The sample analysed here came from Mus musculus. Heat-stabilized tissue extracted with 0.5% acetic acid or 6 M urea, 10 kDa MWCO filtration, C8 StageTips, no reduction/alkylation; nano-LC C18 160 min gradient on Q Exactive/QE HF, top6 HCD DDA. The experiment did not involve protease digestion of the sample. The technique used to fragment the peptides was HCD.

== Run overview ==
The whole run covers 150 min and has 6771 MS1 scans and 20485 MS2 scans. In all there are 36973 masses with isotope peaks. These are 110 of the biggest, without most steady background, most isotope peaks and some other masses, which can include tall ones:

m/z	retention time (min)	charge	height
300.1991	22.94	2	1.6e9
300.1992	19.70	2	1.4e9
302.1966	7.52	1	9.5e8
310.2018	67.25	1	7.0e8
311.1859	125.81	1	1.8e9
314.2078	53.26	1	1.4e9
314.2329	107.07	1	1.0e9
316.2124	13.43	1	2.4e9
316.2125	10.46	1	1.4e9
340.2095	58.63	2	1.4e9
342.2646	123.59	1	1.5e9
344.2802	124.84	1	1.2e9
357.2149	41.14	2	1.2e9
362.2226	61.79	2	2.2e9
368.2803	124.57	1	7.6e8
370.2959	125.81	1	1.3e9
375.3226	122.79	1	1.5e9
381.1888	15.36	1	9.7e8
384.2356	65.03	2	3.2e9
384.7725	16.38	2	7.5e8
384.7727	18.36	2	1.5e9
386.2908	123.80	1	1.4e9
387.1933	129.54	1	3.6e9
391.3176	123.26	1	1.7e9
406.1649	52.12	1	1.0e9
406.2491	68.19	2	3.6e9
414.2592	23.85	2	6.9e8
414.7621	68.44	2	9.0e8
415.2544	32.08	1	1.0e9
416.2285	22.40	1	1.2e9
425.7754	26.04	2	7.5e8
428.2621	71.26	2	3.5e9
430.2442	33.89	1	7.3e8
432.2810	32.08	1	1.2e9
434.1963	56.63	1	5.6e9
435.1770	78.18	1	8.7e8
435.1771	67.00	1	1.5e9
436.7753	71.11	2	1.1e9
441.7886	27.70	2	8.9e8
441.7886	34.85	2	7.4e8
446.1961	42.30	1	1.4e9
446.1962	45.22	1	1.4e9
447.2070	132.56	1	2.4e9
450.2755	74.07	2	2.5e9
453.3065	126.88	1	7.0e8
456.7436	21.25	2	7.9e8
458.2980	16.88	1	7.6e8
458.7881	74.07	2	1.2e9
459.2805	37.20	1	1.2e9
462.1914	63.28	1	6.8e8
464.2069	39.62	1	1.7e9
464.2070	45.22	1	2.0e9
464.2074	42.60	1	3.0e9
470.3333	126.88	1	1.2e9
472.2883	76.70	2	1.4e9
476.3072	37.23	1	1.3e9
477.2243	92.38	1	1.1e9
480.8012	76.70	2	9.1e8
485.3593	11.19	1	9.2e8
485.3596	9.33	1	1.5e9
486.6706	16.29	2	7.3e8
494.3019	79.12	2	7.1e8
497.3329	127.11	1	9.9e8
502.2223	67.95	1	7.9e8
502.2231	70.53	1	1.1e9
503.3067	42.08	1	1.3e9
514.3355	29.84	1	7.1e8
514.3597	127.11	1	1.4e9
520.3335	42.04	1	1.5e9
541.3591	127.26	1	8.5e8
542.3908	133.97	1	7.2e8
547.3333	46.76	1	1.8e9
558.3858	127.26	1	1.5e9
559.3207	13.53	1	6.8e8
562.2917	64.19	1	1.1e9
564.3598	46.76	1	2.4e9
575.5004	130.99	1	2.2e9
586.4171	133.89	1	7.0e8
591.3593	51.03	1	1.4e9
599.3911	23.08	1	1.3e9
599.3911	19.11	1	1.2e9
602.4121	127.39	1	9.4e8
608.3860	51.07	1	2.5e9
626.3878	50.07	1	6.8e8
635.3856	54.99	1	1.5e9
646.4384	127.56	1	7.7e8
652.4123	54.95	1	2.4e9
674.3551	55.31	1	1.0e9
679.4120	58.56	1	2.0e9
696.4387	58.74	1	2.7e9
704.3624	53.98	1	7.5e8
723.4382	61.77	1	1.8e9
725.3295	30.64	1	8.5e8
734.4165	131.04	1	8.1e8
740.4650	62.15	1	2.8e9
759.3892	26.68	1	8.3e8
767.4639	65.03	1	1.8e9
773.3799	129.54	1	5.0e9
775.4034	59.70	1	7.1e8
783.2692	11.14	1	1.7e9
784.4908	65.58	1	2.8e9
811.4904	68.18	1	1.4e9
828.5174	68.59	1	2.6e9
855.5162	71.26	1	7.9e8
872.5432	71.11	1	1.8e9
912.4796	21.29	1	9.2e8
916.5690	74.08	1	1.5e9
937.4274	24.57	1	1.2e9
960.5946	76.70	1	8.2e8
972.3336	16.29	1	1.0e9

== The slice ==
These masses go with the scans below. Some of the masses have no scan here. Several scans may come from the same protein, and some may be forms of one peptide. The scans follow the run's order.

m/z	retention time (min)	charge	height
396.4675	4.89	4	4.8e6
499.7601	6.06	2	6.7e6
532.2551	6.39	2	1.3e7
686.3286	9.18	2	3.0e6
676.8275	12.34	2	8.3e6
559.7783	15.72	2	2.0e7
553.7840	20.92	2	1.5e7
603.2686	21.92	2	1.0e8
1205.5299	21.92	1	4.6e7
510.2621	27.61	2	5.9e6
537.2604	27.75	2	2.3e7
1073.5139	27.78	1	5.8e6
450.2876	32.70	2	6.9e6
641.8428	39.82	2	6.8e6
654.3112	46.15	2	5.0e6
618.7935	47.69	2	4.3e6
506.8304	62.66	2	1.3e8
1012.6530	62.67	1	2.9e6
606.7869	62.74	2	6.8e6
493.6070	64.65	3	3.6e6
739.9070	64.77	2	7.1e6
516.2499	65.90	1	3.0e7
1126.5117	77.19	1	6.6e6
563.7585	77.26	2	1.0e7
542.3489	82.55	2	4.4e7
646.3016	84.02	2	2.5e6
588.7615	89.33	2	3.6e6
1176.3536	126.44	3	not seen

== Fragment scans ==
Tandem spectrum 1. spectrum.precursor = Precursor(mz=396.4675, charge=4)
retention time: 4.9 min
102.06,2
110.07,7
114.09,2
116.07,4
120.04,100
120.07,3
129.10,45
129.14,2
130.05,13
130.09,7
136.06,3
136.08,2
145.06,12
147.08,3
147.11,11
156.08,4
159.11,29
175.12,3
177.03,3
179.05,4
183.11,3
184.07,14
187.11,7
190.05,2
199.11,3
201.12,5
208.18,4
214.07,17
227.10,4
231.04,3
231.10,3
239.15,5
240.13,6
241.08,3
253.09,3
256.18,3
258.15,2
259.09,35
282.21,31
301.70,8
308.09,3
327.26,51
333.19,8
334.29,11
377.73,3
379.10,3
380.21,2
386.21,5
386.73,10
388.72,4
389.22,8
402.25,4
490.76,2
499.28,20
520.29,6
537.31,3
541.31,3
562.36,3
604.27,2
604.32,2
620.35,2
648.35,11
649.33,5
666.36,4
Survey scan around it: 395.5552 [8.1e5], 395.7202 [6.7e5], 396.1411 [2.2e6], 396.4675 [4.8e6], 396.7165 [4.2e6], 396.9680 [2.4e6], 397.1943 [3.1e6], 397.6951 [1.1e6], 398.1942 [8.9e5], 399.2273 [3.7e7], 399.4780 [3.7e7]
Fragment matches: -
Candidates: unidentified

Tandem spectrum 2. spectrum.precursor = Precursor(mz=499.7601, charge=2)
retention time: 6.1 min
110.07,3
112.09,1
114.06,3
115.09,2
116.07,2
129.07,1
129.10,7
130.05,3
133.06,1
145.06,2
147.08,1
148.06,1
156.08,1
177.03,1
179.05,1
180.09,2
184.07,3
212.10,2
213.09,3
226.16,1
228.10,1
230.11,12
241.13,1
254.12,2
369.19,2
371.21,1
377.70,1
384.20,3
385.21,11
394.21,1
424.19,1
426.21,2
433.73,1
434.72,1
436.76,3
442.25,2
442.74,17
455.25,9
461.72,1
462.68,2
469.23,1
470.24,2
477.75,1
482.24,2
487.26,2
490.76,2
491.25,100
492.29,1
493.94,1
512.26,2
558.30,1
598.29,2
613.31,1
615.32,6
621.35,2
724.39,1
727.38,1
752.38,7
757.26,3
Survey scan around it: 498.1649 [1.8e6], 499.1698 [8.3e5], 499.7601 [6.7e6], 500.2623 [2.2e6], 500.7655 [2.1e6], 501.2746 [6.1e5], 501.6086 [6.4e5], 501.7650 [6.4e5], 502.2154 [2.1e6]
Fragment matches: parent-17^2 at 491.25, y2 at 230.11, b7^2 at 385.21, b7-17 at 752.38, y6 at 615.32, y2-17 at 213.09, b3 at 384.20, b1 at 114.06, y6-17 at 598.29, parent-18^2 at 490.76, y4-17 at 470.24, y2-18 at 212.10, y4 at 487.26, b5 at 512.26, y3-17 at 369.19, y8-17^2 at 434.72, b8^2 at 433.73, b6 at 613.31, y5 at 558.30, y7-17^2 at 377.70, internal-GA at 129.07, y1 at 133.06, b4-17 at 424.19, imm(R-17) at 112.09, b2 at 228.10
Candidates:
1) (ac)-ANRGATRPN 99%
Source protein: Ras-related protein Rab-5A (Rab5a, Q9CQD1)

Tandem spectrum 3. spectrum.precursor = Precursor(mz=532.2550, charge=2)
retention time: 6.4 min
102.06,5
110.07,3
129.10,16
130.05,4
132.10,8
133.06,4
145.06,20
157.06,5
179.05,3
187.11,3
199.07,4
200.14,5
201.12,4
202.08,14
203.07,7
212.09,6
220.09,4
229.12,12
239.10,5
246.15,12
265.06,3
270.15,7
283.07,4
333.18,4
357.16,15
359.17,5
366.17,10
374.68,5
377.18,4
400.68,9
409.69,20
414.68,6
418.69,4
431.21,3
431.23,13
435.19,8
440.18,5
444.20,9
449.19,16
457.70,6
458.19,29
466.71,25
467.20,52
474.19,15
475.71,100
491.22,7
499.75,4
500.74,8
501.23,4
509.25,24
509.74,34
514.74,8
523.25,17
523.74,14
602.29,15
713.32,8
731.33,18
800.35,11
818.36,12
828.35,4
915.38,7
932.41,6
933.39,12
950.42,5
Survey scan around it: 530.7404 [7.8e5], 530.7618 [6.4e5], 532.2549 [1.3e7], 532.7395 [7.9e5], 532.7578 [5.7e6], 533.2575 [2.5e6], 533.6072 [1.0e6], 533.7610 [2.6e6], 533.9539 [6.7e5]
Fragment matches: b8-17^2 at 458.19, b8^2 at 466.71, b7^2 at 409.69, b6 at 731.33, parent-18^2 at 523.25, b5 at 602.29, b4 at 474.19, b6-18^2 at 357.16, internal-SN at 202.08, parent-17^2 at 523.74, y7^2 at 431.23, y2 at 246.15, b7 at 818.36, y2-17 at 229.12, b7-18 at 800.35, b6^2 at 366.17, b7-18^2 at 400.68, y1 at 132.10, b6-18 at 713.32, b8-17 at 915.38, b2 at 203.07, b8 at 932.41, b8-18^2 at 457.70, b3 at 359.17, imm(E) at 102.06, y3 at 333.18
Candidates:
1) SDRDKESNI 99%
Source protein: Monocarboxylate transporter 2 (Slc16a7, O70451)

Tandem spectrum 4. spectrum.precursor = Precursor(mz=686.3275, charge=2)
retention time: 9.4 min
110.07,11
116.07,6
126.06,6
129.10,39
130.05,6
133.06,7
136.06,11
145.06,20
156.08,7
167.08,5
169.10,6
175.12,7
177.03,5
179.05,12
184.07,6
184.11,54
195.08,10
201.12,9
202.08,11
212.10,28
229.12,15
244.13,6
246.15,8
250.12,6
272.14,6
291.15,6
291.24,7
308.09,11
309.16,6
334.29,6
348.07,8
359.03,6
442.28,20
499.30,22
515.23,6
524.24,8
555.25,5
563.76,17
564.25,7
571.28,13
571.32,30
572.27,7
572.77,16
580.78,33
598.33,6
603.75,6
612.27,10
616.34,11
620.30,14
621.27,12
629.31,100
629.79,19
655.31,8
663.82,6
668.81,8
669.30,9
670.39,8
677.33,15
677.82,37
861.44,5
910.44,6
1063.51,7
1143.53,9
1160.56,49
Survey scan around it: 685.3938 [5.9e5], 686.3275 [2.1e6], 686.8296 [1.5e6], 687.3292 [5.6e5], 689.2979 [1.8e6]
Compared with scan 3, the neutral mass is about 308.14 Da heavier. Shared peaks include that scan's y2. Moved by the same mass, divided by the ion's charge: that scan's b5 to 910.44 (b8 here), b7^2 to 563.76 (b10^2 here).
Fragment matches: y11^2 at 629.31, a2 at 184.11, y10 at 1160.56, parent-17^2 at 677.82, y10^2 at 580.78, b2 at 212.10, b10^2 at 563.76, parent-18^2 at 677.33, y2-17 at 229.12, y11-18^2 at 620.30, internal-SN at 202.08, b11-17^2 at 612.27, b2-17 at 195.08, y10-17 at 1143.53, y2 at 246.15, y9 at 1063.51, y10-17^2 at 572.27, b3-18 at 291.15, internal-DR at 272.14, b8 at 910.44, b3 at 309.16, internal-DK at 244.13, internal-SN-18 at 184.07, y7 at 861.44, b10-17^2 at 555.25
Candidates:
1) NPPSDRDKESNI 99%
Source protein: Monocarboxylate transporter 2 (Slc16a7, O70451)

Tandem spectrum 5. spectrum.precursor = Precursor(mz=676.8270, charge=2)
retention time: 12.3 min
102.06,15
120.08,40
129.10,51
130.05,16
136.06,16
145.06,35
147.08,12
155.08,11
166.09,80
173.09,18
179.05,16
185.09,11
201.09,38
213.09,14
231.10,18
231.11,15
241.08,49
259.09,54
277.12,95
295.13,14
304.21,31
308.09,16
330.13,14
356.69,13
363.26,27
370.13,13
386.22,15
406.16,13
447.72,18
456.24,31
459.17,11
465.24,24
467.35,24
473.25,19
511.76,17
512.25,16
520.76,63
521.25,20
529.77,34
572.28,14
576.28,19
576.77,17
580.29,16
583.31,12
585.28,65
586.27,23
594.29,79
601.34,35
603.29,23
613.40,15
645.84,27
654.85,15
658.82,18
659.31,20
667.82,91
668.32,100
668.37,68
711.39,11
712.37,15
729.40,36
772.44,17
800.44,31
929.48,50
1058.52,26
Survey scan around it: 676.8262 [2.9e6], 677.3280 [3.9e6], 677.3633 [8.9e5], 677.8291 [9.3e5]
Fragment matches: parent-17^2 at 668.32, y2-18 at 277.12, parent-18^2 at 667.82, y1 at 166.09, b10^2 at 594.29, b10-18^2 at 585.28, b9-18^2 at 520.76, internal-EE at 259.09, b8 at 929.48, internal-EE-18 at 241.08, imm(F) at 120.08, internal-AE at 201.09, b6 at 729.40, b5 at 601.34, b9^2 at 529.77, b8-18^2 at 456.24, b7 at 800.44, b9 at 1058.52, b8^2 at 465.24, b9-17^2 at 521.25, b4 at 473.25, internal-EE-28 at 231.10, internal-AE-28 at 173.09, a7 at 772.44, b6-17 at 712.37, b3 at 386.22, imm(E) at 102.06, internal-AEE at 330.13, b2-17 at 213.09, y2 at 295.13, b6-17^2 at 356.69, y3-18 at 406.16, internal-AEEE at 459.17, b6-18 at 711.39
Candidates:
1) QTRSKQAEEEF 98%
Source protein: Threonine--tRNA ligase 1, cytoplasmic (Tars1, Q9D0R2)

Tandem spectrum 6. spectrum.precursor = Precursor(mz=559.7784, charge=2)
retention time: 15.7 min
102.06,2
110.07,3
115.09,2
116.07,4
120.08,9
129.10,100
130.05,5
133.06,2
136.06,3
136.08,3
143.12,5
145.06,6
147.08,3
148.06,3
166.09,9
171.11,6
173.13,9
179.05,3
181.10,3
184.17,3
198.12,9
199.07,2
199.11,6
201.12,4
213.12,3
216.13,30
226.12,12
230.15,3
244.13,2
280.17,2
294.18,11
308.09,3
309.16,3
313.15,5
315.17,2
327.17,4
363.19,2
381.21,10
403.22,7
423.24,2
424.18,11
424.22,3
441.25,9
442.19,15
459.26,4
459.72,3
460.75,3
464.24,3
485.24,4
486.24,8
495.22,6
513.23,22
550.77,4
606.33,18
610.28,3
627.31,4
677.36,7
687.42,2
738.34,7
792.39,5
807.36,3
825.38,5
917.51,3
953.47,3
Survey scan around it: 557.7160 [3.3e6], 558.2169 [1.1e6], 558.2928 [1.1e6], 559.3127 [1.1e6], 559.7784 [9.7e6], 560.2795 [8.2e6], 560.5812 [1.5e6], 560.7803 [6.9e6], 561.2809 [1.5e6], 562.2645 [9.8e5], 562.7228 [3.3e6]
Fragment matches: b5 at 513.23, y5 at 606.33, b4 at 442.19, y2 at 294.18, b4-18 at 424.18, y3 at 381.21, imm(F) at 120.08, internal-PQSK at 441.25, y1 at 166.09, y6 at 677.36, b7 at 738.34, b5-18 at 495.22, y7 at 792.39, internal-PQS at 313.15, b8 at 825.38, b3 at 327.17, parent-18^2 at 550.77, a5 at 485.24, b8-18 at 807.36, b9 at 953.47, b3-18 at 309.16, b6 at 610.28, y8^2 at 460.75, b2 at 199.07, internal-KDA at 315.17
Candidates:
1) (pyro)-QSKDAPQSKF 99%
Source protein: 2,4-dienoyl-CoA reductase [(3E)-enoyl-CoA-producing], mitochondrial (Decr1, Q9CQ62)

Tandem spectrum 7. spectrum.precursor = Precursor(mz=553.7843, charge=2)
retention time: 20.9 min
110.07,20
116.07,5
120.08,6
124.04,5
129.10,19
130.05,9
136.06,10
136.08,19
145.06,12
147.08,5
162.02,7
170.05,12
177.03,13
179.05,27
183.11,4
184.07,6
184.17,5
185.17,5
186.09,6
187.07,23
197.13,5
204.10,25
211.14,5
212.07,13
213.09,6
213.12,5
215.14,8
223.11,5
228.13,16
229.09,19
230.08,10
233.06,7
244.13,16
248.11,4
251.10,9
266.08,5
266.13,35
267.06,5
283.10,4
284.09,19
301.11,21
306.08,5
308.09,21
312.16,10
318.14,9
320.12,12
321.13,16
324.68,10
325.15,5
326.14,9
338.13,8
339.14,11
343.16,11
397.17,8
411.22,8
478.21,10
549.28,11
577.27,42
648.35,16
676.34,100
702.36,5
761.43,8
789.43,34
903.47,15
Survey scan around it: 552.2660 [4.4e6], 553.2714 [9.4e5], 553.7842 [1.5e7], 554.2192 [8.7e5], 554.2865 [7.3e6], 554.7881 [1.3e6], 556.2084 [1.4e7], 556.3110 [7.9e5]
Fragment matches: b7 at 676.34, b6 at 577.27, b3 at 266.13, b8 at 789.43, y2 at 204.10, y2-17 at 187.07, y3-17 at 301.11, imm(H) at 110.07, internal-NN at 229.09, internal-IN at 228.13, a7 at 648.35, b9 at 903.47, a6 at 549.28, b5 at 478.21, internal-PDV at 312.16, y3 at 318.14, internal-PDVV at 411.22, a8 at 761.43, internal-PD at 213.09, y2-18 at 186.09, b3-18 at 248.11
Candidates:
1) AGHPDVVINNA 99%
Source protein: 2,4-dienoyl-CoA reductase [(3E)-enoyl-CoA-producing], mitochondrial (Decr1, Q9CQ62)

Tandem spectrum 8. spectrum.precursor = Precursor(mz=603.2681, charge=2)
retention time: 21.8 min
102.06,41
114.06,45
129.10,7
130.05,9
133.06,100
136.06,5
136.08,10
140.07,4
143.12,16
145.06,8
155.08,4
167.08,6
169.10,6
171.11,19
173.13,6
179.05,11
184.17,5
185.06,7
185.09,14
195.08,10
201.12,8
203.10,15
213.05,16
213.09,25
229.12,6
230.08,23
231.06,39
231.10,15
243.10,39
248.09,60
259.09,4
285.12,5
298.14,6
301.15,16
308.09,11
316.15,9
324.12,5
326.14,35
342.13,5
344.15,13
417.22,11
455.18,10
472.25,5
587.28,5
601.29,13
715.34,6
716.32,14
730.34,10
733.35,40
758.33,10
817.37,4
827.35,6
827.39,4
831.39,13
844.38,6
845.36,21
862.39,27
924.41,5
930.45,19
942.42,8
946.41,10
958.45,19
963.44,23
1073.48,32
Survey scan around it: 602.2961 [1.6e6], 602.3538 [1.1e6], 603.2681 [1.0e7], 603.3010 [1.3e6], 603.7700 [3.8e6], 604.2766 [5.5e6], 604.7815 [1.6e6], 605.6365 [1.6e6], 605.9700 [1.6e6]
Fragment matches: y1 at 133.06, y2 at 248.09, b1 at 114.06, imm(E) at 102.06, y6 at 733.35, y2-17 at 231.06, b2 at 243.10, b3-18 at 326.14, b9 at 1073.48, y7 at 862.39, internal-ET-18 at 213.09, y2-18 at 230.08, y8 at 963.44, b7 at 845.36, b8 at 958.45, a8 at 930.45, internal-ET-28 at 203.10, internal-ET at 231.10, y6-17 at 716.32, b3 at 344.15, b4-18 at 455.18, b6 at 758.33, y8-17 at 946.41, a6 at 730.34, a3 at 316.15, internal-SL at 201.12, y6-18 at 715.34, b7-18 at 827.35, internal-LD at 229.12, internal-SL-28 at 173.13, y7-18 at 844.38, y5-17 at 587.28, internal-RSLD at 472.25, a7 at 817.37, internal-EE at 259.09
Candidates:
1) (ac)-AETEERSLDN 99%
Source protein: Protein CDV3 (Cdv3, Q4VAA2)

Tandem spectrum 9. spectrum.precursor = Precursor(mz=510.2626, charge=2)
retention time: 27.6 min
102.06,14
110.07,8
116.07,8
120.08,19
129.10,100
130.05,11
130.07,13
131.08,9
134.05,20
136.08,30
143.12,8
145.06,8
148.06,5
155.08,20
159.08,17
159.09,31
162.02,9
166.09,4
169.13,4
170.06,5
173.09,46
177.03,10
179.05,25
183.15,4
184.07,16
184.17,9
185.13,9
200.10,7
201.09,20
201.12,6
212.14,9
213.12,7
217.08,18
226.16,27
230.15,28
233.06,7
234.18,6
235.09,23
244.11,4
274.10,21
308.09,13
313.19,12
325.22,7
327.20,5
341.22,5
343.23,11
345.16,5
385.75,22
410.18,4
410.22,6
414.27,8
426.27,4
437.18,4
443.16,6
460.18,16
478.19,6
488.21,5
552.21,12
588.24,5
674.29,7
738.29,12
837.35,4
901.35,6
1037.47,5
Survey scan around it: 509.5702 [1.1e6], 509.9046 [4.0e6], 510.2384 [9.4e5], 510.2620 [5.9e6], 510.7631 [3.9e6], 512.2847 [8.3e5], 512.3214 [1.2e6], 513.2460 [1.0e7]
Fragment matches: imm(W) at 159.09, b2 at 230.15, y2 at 235.09, y3-18 at 274.10, y1 at 134.05, y2-18 at 217.08, y4-18 at 460.18, internal-IAQ at 313.19, b3 at 343.23, b2-18 at 212.14, b4 at 414.27, b3-18 at 325.22, b2-17 at 213.12, y4 at 478.19, y5-18 at 588.24, internal-WGT at 345.16
Candidates:
1) TKIAQWGTD 99%
Source protein: Glutathione S-transferase Mu 3 (Gstm3, P19639)

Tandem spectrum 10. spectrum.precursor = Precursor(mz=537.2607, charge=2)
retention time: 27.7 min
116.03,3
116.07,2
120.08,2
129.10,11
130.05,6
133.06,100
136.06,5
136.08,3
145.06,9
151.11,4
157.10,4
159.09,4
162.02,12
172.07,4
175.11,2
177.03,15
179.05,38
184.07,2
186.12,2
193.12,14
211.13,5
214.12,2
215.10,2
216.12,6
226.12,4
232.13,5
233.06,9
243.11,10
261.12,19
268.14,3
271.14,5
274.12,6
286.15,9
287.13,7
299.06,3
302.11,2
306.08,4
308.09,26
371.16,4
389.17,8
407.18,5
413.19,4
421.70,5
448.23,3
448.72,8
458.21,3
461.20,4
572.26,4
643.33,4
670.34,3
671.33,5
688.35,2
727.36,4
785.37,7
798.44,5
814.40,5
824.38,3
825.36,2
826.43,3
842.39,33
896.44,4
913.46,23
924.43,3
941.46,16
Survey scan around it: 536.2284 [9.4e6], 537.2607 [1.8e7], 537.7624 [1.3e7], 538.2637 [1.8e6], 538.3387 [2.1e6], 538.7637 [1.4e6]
Fragment matches: y1 at 133.06, b7 at 842.39, a8 at 913.46, b8 at 941.46, b6 at 785.37, a2 at 274.12, y3-18 at 271.14, b7^2 at 421.70, a7 at 814.40, b5 at 671.33, y2 at 232.13, b7-17^2 at 413.19, a5 at 643.33, imm(W) at 159.09, b4 at 572.26, b3 at 458.21, y1-17 at 116.03, b8-17 at 924.43, b7-18 at 824.38, b2 at 302.11, y2-17 at 215.10, b7-17 at 825.36, y2-18 at 214.12
Candidates:
1) DWRNVNGVN 99%
Source protein: Cathepsin Z (Ctsz, Q9WUU7)

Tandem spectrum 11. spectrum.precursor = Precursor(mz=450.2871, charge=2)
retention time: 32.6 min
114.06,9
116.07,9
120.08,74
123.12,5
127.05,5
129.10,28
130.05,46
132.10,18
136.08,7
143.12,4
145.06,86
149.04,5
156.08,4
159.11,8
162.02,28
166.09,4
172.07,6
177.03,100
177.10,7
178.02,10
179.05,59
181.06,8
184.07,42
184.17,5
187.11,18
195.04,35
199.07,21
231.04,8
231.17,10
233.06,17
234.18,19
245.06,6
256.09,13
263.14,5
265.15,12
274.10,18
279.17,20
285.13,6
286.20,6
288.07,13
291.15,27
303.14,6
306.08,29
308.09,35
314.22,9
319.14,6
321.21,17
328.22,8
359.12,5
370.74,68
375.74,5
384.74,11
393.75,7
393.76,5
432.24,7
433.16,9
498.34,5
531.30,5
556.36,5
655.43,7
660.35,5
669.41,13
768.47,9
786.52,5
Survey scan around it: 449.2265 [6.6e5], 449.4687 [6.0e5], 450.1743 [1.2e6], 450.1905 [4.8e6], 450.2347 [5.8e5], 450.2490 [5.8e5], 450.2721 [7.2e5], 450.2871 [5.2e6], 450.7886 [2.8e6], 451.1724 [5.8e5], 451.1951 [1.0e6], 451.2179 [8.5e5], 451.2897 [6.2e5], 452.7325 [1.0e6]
Fragment matches: -
Candidates: unassigned

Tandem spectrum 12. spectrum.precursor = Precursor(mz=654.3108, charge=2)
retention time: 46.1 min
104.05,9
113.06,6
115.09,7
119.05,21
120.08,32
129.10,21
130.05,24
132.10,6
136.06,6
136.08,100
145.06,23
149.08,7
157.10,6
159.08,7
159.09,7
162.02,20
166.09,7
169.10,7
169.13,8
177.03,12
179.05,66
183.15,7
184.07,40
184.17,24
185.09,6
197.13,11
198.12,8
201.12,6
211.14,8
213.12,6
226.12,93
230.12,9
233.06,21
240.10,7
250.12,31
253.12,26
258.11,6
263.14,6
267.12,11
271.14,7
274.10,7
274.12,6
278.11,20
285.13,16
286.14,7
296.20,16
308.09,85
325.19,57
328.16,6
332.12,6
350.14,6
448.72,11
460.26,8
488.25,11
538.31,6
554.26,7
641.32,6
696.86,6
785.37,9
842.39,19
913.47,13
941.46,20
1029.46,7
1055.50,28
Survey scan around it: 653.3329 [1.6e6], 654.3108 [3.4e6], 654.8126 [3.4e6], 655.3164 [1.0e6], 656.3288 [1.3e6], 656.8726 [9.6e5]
Compared with scan 10, this peptide measures about 234.10 Da heavier. Recurring here: scan 10's b6, b7 and b8.
Fragment matches: imm(Y) at 136.08, b9 at 1055.50, y2 at 253.12, b8 at 941.46, b7 at 842.39, a8 at 913.47, b6 at 785.37, imm(W) at 159.09, y3-17 at 350.14, a2 at 274.12
Candidates:
1) DWRNVNGVNYA 90%
Source protein: Cathepsin Z (Ctsz, Q9WUU7)

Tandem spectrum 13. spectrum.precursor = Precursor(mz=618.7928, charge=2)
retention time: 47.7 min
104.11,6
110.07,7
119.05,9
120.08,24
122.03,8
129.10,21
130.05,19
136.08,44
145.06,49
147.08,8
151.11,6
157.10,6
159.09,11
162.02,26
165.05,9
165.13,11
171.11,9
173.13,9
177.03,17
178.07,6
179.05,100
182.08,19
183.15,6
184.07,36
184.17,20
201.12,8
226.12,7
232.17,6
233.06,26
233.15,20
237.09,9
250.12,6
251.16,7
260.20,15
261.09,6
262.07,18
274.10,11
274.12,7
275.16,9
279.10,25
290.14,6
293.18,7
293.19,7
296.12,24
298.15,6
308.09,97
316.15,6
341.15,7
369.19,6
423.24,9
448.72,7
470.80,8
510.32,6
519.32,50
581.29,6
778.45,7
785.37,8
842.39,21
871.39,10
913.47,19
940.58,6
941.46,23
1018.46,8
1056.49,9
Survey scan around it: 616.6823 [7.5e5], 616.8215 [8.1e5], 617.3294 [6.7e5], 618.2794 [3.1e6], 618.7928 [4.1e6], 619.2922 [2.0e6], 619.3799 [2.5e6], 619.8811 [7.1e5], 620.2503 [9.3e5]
Compared with scan 12, this peptide measures about 71.04 Da lighter. Shared peaks include scan 12's b6, b7 and b8. Shifted by that mass: that scan's y2 to 182.08 (y1 here).
Fragment matches: imm(Y) at 136.08, y2-17 at 279.10, y2 at 296.12, b8 at 941.46, b7 at 842.39, a8 at 913.47, y1 at 182.08, imm(W) at 159.09, b6 at 785.37, a2 at 274.12
Candidates:
1) DWRNVNGVNY 90%
Source protein: Cathepsin Z (Ctsz, Q9WUU7)

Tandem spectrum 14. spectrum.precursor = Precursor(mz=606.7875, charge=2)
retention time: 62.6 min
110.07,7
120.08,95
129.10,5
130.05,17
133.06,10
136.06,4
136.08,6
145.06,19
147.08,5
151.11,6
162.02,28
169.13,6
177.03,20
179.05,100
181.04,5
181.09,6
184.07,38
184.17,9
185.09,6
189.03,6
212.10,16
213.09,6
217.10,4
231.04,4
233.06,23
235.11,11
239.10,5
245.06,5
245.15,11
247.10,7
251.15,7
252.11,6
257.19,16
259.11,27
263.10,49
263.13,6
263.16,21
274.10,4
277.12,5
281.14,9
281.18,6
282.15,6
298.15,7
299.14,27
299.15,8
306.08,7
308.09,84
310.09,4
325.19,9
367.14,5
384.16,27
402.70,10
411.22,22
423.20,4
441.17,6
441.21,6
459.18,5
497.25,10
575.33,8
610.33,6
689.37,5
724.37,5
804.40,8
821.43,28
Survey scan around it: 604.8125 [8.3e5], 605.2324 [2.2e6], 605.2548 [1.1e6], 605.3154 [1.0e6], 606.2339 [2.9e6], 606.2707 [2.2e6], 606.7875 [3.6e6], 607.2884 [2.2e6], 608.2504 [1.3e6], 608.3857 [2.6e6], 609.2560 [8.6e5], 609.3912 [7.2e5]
Fragment matches: imm(F) at 120.08, y7 at 821.43, y3 at 384.16, b2-18 at 259.11, y7^2 at 411.22, b1 at 130.05, y4 at 497.25, y1 at 133.06, y7-17^2 at 402.70, internal-PNL at 325.19, y7-17 at 804.40, internal-PNLLH at 575.33, y2 at 247.10, imm(H) at 110.07, y5 at 610.33, y6 at 724.37, b2 at 277.12, y3-17 at 367.14, internal-PNLLHN at 689.37
Candidates:
1) (ac)-SFDPNLLHNN 99%
Source protein: Cold shock domain-containing protein E1 (Csde1, Q91W50)

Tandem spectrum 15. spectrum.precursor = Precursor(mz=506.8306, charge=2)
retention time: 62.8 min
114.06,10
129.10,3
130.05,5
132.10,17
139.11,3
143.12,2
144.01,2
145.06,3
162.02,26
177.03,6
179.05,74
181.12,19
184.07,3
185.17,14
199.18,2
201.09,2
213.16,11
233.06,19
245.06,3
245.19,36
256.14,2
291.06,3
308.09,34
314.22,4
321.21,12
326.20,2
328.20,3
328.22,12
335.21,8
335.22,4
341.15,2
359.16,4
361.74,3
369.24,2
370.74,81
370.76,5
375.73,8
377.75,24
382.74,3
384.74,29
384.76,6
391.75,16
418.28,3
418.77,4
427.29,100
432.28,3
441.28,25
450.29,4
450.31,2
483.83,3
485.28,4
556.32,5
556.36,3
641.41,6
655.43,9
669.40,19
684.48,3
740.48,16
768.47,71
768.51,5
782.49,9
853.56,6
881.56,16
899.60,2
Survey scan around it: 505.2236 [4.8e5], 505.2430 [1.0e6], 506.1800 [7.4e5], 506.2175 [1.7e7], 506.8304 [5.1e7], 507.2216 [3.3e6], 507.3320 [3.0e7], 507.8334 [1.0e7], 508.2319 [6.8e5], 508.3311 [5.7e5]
Fragment matches: b7 at 768.47, y2 at 245.19, b7^2 at 384.74, b8^2 at 441.28, b6 at 669.40, y1 at 132.10, a7 at 740.48, b8 at 881.56, b1 at 114.06, b7-18^2 at 375.73, b6^2 at 335.21, a6 at 641.41, a8 at 853.56, b5 at 556.32, b4 at 485.28, b8-18^2 at 432.28, y6 at 684.48, b6-18^2 at 326.20, y8^2 at 450.31, b2 at 201.09, y8 at 899.60
Candidates:
1) (ac)-ASKRALVIL 99%
Source protein: Parkinson disease protein 7 homolog (Park7, Q99LX0)

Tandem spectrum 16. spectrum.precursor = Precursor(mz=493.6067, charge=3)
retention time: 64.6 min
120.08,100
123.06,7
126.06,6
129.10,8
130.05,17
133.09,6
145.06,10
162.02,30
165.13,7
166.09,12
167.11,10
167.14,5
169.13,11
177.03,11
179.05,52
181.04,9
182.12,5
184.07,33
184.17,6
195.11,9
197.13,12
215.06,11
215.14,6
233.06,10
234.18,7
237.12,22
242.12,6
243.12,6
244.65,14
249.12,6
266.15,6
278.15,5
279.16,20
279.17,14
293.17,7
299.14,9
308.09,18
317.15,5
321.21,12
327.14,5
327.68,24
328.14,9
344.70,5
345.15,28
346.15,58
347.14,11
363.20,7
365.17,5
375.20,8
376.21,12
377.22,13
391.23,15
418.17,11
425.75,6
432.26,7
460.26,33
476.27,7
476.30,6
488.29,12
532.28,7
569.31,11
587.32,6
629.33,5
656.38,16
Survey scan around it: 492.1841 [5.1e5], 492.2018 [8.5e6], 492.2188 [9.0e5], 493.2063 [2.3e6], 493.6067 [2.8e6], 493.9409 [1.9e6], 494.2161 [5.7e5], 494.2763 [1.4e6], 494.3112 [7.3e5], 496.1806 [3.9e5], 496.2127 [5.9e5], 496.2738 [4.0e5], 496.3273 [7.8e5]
Fragment matches: imm(F) at 120.08, internal-PPPPA at 460.26, y2 at 237.12, b7 at 656.38, b4 at 391.23, b2 at 197.13, b5 at 488.29, a2 at 169.13, internal-PPPA at 363.20, y5 at 532.28, internal-PPPPPT at 587.32, internal-PPA at 266.15, y6 at 629.33
Candidates:
1) PVPPPPAPPPPPTFA 99%
Source protein: WAS/WASL-interacting protein family member 1 (Wipf1, Q8K1I7)

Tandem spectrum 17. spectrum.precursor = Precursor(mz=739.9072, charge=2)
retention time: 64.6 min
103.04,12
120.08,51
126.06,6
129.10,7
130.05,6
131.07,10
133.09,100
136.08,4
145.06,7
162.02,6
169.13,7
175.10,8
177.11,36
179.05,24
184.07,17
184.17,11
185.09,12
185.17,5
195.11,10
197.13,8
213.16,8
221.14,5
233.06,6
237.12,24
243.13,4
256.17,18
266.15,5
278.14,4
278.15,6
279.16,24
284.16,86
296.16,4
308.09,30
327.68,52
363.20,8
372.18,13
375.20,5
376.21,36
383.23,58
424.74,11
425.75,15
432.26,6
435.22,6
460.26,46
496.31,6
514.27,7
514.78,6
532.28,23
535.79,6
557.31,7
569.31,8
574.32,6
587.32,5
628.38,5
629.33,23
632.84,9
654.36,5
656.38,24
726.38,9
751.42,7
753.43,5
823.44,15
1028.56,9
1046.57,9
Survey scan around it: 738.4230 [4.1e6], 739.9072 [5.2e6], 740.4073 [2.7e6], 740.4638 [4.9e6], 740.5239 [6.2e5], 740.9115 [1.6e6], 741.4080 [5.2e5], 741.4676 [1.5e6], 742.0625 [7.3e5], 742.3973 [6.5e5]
The same neutral mass as scan 16, at another charge and at about the same time. Shared peaks include scan 16's b2, b7, y2, y5 and y6.
Fragment matches: imm(F) at 120.08, b7 at 656.38, y2 at 237.12, y6 at 629.33, y5 at 532.28, y8 at 823.44, y7 at 726.38, b2 at 197.13, a2 at 169.13, y5-18 at 514.27, y4 at 435.22, a7 at 628.38, b8 at 753.43
Candidates:
1) PVPPPPAPPPPPTFA 99%
Source protein: WAS/WASL-interacting protein family member 1 (Wipf1, Q8K1I7)

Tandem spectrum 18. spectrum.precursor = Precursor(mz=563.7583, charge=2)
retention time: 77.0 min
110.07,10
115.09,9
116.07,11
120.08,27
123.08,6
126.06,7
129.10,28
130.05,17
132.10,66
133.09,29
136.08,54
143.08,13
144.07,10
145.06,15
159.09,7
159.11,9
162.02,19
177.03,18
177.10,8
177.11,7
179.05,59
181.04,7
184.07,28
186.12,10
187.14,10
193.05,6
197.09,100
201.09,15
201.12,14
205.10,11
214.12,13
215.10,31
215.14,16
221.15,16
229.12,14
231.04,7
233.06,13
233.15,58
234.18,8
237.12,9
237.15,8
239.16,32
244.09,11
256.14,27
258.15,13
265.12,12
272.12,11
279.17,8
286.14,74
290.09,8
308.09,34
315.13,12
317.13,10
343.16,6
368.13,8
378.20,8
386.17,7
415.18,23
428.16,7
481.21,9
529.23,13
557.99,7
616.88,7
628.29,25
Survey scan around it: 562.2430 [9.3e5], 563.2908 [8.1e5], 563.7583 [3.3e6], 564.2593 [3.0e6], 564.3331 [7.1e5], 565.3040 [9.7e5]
Fragment matches: b2-18 at 197.09, b3 at 286.14, y1 at 132.10, y2 at 233.15, imm(Y) at 136.08, b2 at 215.10, b6 at 628.29, b4 at 415.18, y2-18 at 215.14, internal-AE at 201.09, internal-NV at 214.12, a3 at 258.15, b5 at 529.23, internal-AA at 143.08, internal-AEN at 315.13, internal-YT at 265.12, internal-EN at 244.09, a1 at 116.07, internal-AAE at 272.12, internal-NVC at 317.13, b1 at 144.07, internal-NV-28 at 186.12, internal-YT-28 at 237.12, internal-AA-28 at 115.09, y4-18 at 481.21, internal-CYT at 368.13, y3-18 at 378.20, internal-AAEN at 386.17, internal-ENV at 343.16
Candidates:
1) (ac)-TAAENVCYTL 99%
Source protein: Coatomer subunit beta (Copb1, Q9JIF7)

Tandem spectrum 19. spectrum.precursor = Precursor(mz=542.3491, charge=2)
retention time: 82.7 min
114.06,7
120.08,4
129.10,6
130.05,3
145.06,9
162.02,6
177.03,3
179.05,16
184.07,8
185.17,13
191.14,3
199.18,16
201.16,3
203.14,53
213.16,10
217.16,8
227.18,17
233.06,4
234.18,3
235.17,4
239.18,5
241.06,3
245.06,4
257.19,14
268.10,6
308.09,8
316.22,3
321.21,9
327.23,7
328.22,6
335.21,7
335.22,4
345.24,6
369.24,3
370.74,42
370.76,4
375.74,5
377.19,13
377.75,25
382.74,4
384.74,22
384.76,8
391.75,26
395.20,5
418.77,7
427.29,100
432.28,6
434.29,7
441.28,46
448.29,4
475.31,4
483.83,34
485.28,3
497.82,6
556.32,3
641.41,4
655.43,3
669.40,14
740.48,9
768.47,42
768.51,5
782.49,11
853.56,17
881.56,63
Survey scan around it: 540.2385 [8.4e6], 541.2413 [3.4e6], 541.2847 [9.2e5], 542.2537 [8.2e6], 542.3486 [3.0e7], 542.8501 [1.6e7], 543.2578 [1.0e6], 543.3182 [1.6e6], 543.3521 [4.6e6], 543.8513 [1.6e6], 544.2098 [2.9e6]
Relative to scan 15, this peptide measures about 71.04 Da heavier. Shared peaks include that scan's b4, b5, b6, b6^2, b7, b7^2, b8 and b8^2. Moved by the same mass: scan 15's y1 to 203.14 (y2 here), y2 to 316.22 (y3 here).
Fragment matches: b8 at 881.56, y2 at 203.14, b8^2 at 441.28, b7 at 768.47, b7^2 at 384.74, a8 at 853.56, b6 at 669.40, a7 at 740.48, b1 at 114.06, b6^2 at 335.21, b9^2 at 497.82, b8-18^2 at 432.28, b7-18^2 at 375.74, a6 at 641.41, b5 at 556.32, y3 at 316.22, b4 at 485.28
Candidates:
1) (ac)-ASKRALVILA 99%
Source protein: Parkinson disease protein 7 homolog (Park7, Q99LX0)

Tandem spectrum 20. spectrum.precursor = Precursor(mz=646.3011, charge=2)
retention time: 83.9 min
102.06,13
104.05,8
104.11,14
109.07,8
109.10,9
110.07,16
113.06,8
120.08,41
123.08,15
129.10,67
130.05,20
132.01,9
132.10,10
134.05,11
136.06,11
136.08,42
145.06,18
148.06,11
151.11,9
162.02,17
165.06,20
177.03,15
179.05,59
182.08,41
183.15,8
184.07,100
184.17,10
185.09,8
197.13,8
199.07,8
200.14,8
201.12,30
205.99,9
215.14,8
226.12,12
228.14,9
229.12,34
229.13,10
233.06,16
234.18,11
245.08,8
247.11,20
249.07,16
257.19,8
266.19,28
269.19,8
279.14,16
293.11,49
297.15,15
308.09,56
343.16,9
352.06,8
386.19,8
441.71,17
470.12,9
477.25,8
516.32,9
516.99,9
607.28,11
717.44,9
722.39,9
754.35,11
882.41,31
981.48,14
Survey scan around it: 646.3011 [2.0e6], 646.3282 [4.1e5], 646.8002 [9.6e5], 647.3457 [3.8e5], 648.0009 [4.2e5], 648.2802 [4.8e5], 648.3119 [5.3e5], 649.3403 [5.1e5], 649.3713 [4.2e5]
Fragment matches: y2-18 at 293.11, imm(Y) at 136.08, imm(F) at 120.08, y1 at 182.08, b8 at 882.41, b8^2 at 441.71, imm(H) at 110.07, b9 at 981.48, imm(E) at 102.06, b7 at 754.35, b6 at 607.28, b2 at 185.09
Candidates:
1) SPDGHLFQVEY 99%
Source protein: Proteasome subunit alpha type-8 (Psma8, Q9CWH6) (or a close relative)

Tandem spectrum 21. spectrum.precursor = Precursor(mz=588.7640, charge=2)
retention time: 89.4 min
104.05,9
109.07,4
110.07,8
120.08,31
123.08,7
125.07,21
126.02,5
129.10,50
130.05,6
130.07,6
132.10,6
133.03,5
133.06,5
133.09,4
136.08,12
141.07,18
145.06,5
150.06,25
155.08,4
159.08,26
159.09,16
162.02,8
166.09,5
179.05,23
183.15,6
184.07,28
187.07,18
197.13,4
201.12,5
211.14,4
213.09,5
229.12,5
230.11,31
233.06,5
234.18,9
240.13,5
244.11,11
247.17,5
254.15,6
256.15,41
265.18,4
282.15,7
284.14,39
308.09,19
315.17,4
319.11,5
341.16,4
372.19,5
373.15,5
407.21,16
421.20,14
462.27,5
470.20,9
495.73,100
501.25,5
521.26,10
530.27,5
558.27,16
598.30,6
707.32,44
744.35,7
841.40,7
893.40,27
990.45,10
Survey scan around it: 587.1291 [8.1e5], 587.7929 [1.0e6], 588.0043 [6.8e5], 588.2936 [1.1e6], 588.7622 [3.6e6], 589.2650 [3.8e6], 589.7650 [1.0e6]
Fragment matches: y8^2 at 495.73, y6 at 707.32, y7 at 893.40, a2 at 159.08, y1 at 150.06, b2 at 187.07, imm(W) at 159.09, y8 at 990.45, y4 at 521.26, imm(M) at 104.05, b4 at 470.20, internal-PWGEK at 598.30, internal-WGEK at 501.25, internal-WGE at 373.15, internal-GEKG at 372.19, internal-GEK at 315.17, internal-PWG at 341.16
Candidates:
1) GEPWGEKGWM 99%
Source protein: Cathepsin Z (Ctsz, Q9WUU7)

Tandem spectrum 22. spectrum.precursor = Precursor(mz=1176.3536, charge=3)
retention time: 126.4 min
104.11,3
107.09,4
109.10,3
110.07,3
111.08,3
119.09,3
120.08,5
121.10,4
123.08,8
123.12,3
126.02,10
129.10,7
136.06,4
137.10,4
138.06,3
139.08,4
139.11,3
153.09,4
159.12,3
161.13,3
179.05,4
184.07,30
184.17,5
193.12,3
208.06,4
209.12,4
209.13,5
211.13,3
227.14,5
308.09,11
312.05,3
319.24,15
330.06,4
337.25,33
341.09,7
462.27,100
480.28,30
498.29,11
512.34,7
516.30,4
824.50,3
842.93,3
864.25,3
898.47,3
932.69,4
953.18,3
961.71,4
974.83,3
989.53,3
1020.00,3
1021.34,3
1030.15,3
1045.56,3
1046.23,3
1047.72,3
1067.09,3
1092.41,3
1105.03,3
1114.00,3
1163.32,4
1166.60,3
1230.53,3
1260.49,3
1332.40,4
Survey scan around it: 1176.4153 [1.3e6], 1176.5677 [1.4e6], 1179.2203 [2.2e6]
Fragment matches: -
Candidates: unidentified

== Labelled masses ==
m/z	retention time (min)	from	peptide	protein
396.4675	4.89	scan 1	not assigned	-
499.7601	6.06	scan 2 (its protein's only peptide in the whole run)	(ac)-ANRGATRPN	Rab5a (rests on one peptide)
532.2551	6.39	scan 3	SDRDKESNI	Slc16a7
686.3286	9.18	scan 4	NPPSDRDKESNI	Slc16a7
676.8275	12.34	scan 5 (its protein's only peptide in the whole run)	QTRSKQAEEEF	Tars1 (rests on one peptide)
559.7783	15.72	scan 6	(pyro)-QSKDAPQSKF	Decr1
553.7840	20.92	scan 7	AGHPDVVINNA	Decr1
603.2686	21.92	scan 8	(ac)-AETEERSLDN	Cdv3
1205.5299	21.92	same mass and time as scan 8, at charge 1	(ac)-AETEERSLDN	Cdv3
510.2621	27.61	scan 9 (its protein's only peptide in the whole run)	TKIAQWGTD	Gstm3 (rests on one peptide)
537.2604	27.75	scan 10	DWRNVNGVN	Ctsz
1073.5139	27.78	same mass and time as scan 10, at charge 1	DWRNVNGVN	Ctsz
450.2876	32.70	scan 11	not assigned	-
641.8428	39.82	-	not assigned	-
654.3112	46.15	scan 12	DWRNVNGVNYA	Ctsz
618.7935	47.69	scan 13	DWRNVNGVNY	Ctsz
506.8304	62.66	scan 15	(ac)-ASKRALVIL	Park7
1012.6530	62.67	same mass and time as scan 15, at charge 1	(ac)-ASKRALVIL	Park7
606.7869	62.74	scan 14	(ac)-SFDPNLLHNN	Csde1
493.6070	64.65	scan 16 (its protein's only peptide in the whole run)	PVPPPPAPPPPPTFA	Wipf1 (rests on one peptide)
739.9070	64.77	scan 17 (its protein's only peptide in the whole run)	PVPPPPAPPPPPTFA	Wipf1 (rests on one peptide)
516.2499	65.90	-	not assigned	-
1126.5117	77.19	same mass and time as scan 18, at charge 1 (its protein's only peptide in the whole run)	(ac)-TAAENVCYTL	Copb1 (rests on one peptide)
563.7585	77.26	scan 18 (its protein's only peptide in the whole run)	(ac)-TAAENVCYTL	Copb1 (rests on one peptide)
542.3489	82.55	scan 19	(ac)-ASKRALVILA	Park7
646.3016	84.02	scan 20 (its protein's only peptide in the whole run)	SPDGHLFQVEY	Psma8 (or a close relative) (rests on one peptide)
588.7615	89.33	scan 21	GEPWGEKGWM	Ctsz
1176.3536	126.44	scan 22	not assigned	-

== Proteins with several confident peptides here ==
- Scans 3 and 4: 2 peptides of Monocarboxylate transporter 2 (Slc16a7, O70451). These scans cover residues 473-484 of its 484 residues.
- Scans 6 and 7: 2 peptides of 2,4-dienoyl-CoA reductase [(3E)-enoyl-CoA-producing], mitochondrial (Decr1, Q9CQ62). These scans cover residues 34-43 and 135-145 of its 335 residues.
- Scans 10, 12, 13 and 21: 4 peptides of Cathepsin Z (Ctsz, Q9WUU7). These scans cover residues 69-79 and 267-276 of its 306 residues.
- Scans 15 and 19: 2 peptides of Parkinson disease protein 7 homolog (Park7, Q99LX0). These scans cover residues 2-11 of its 189 residues.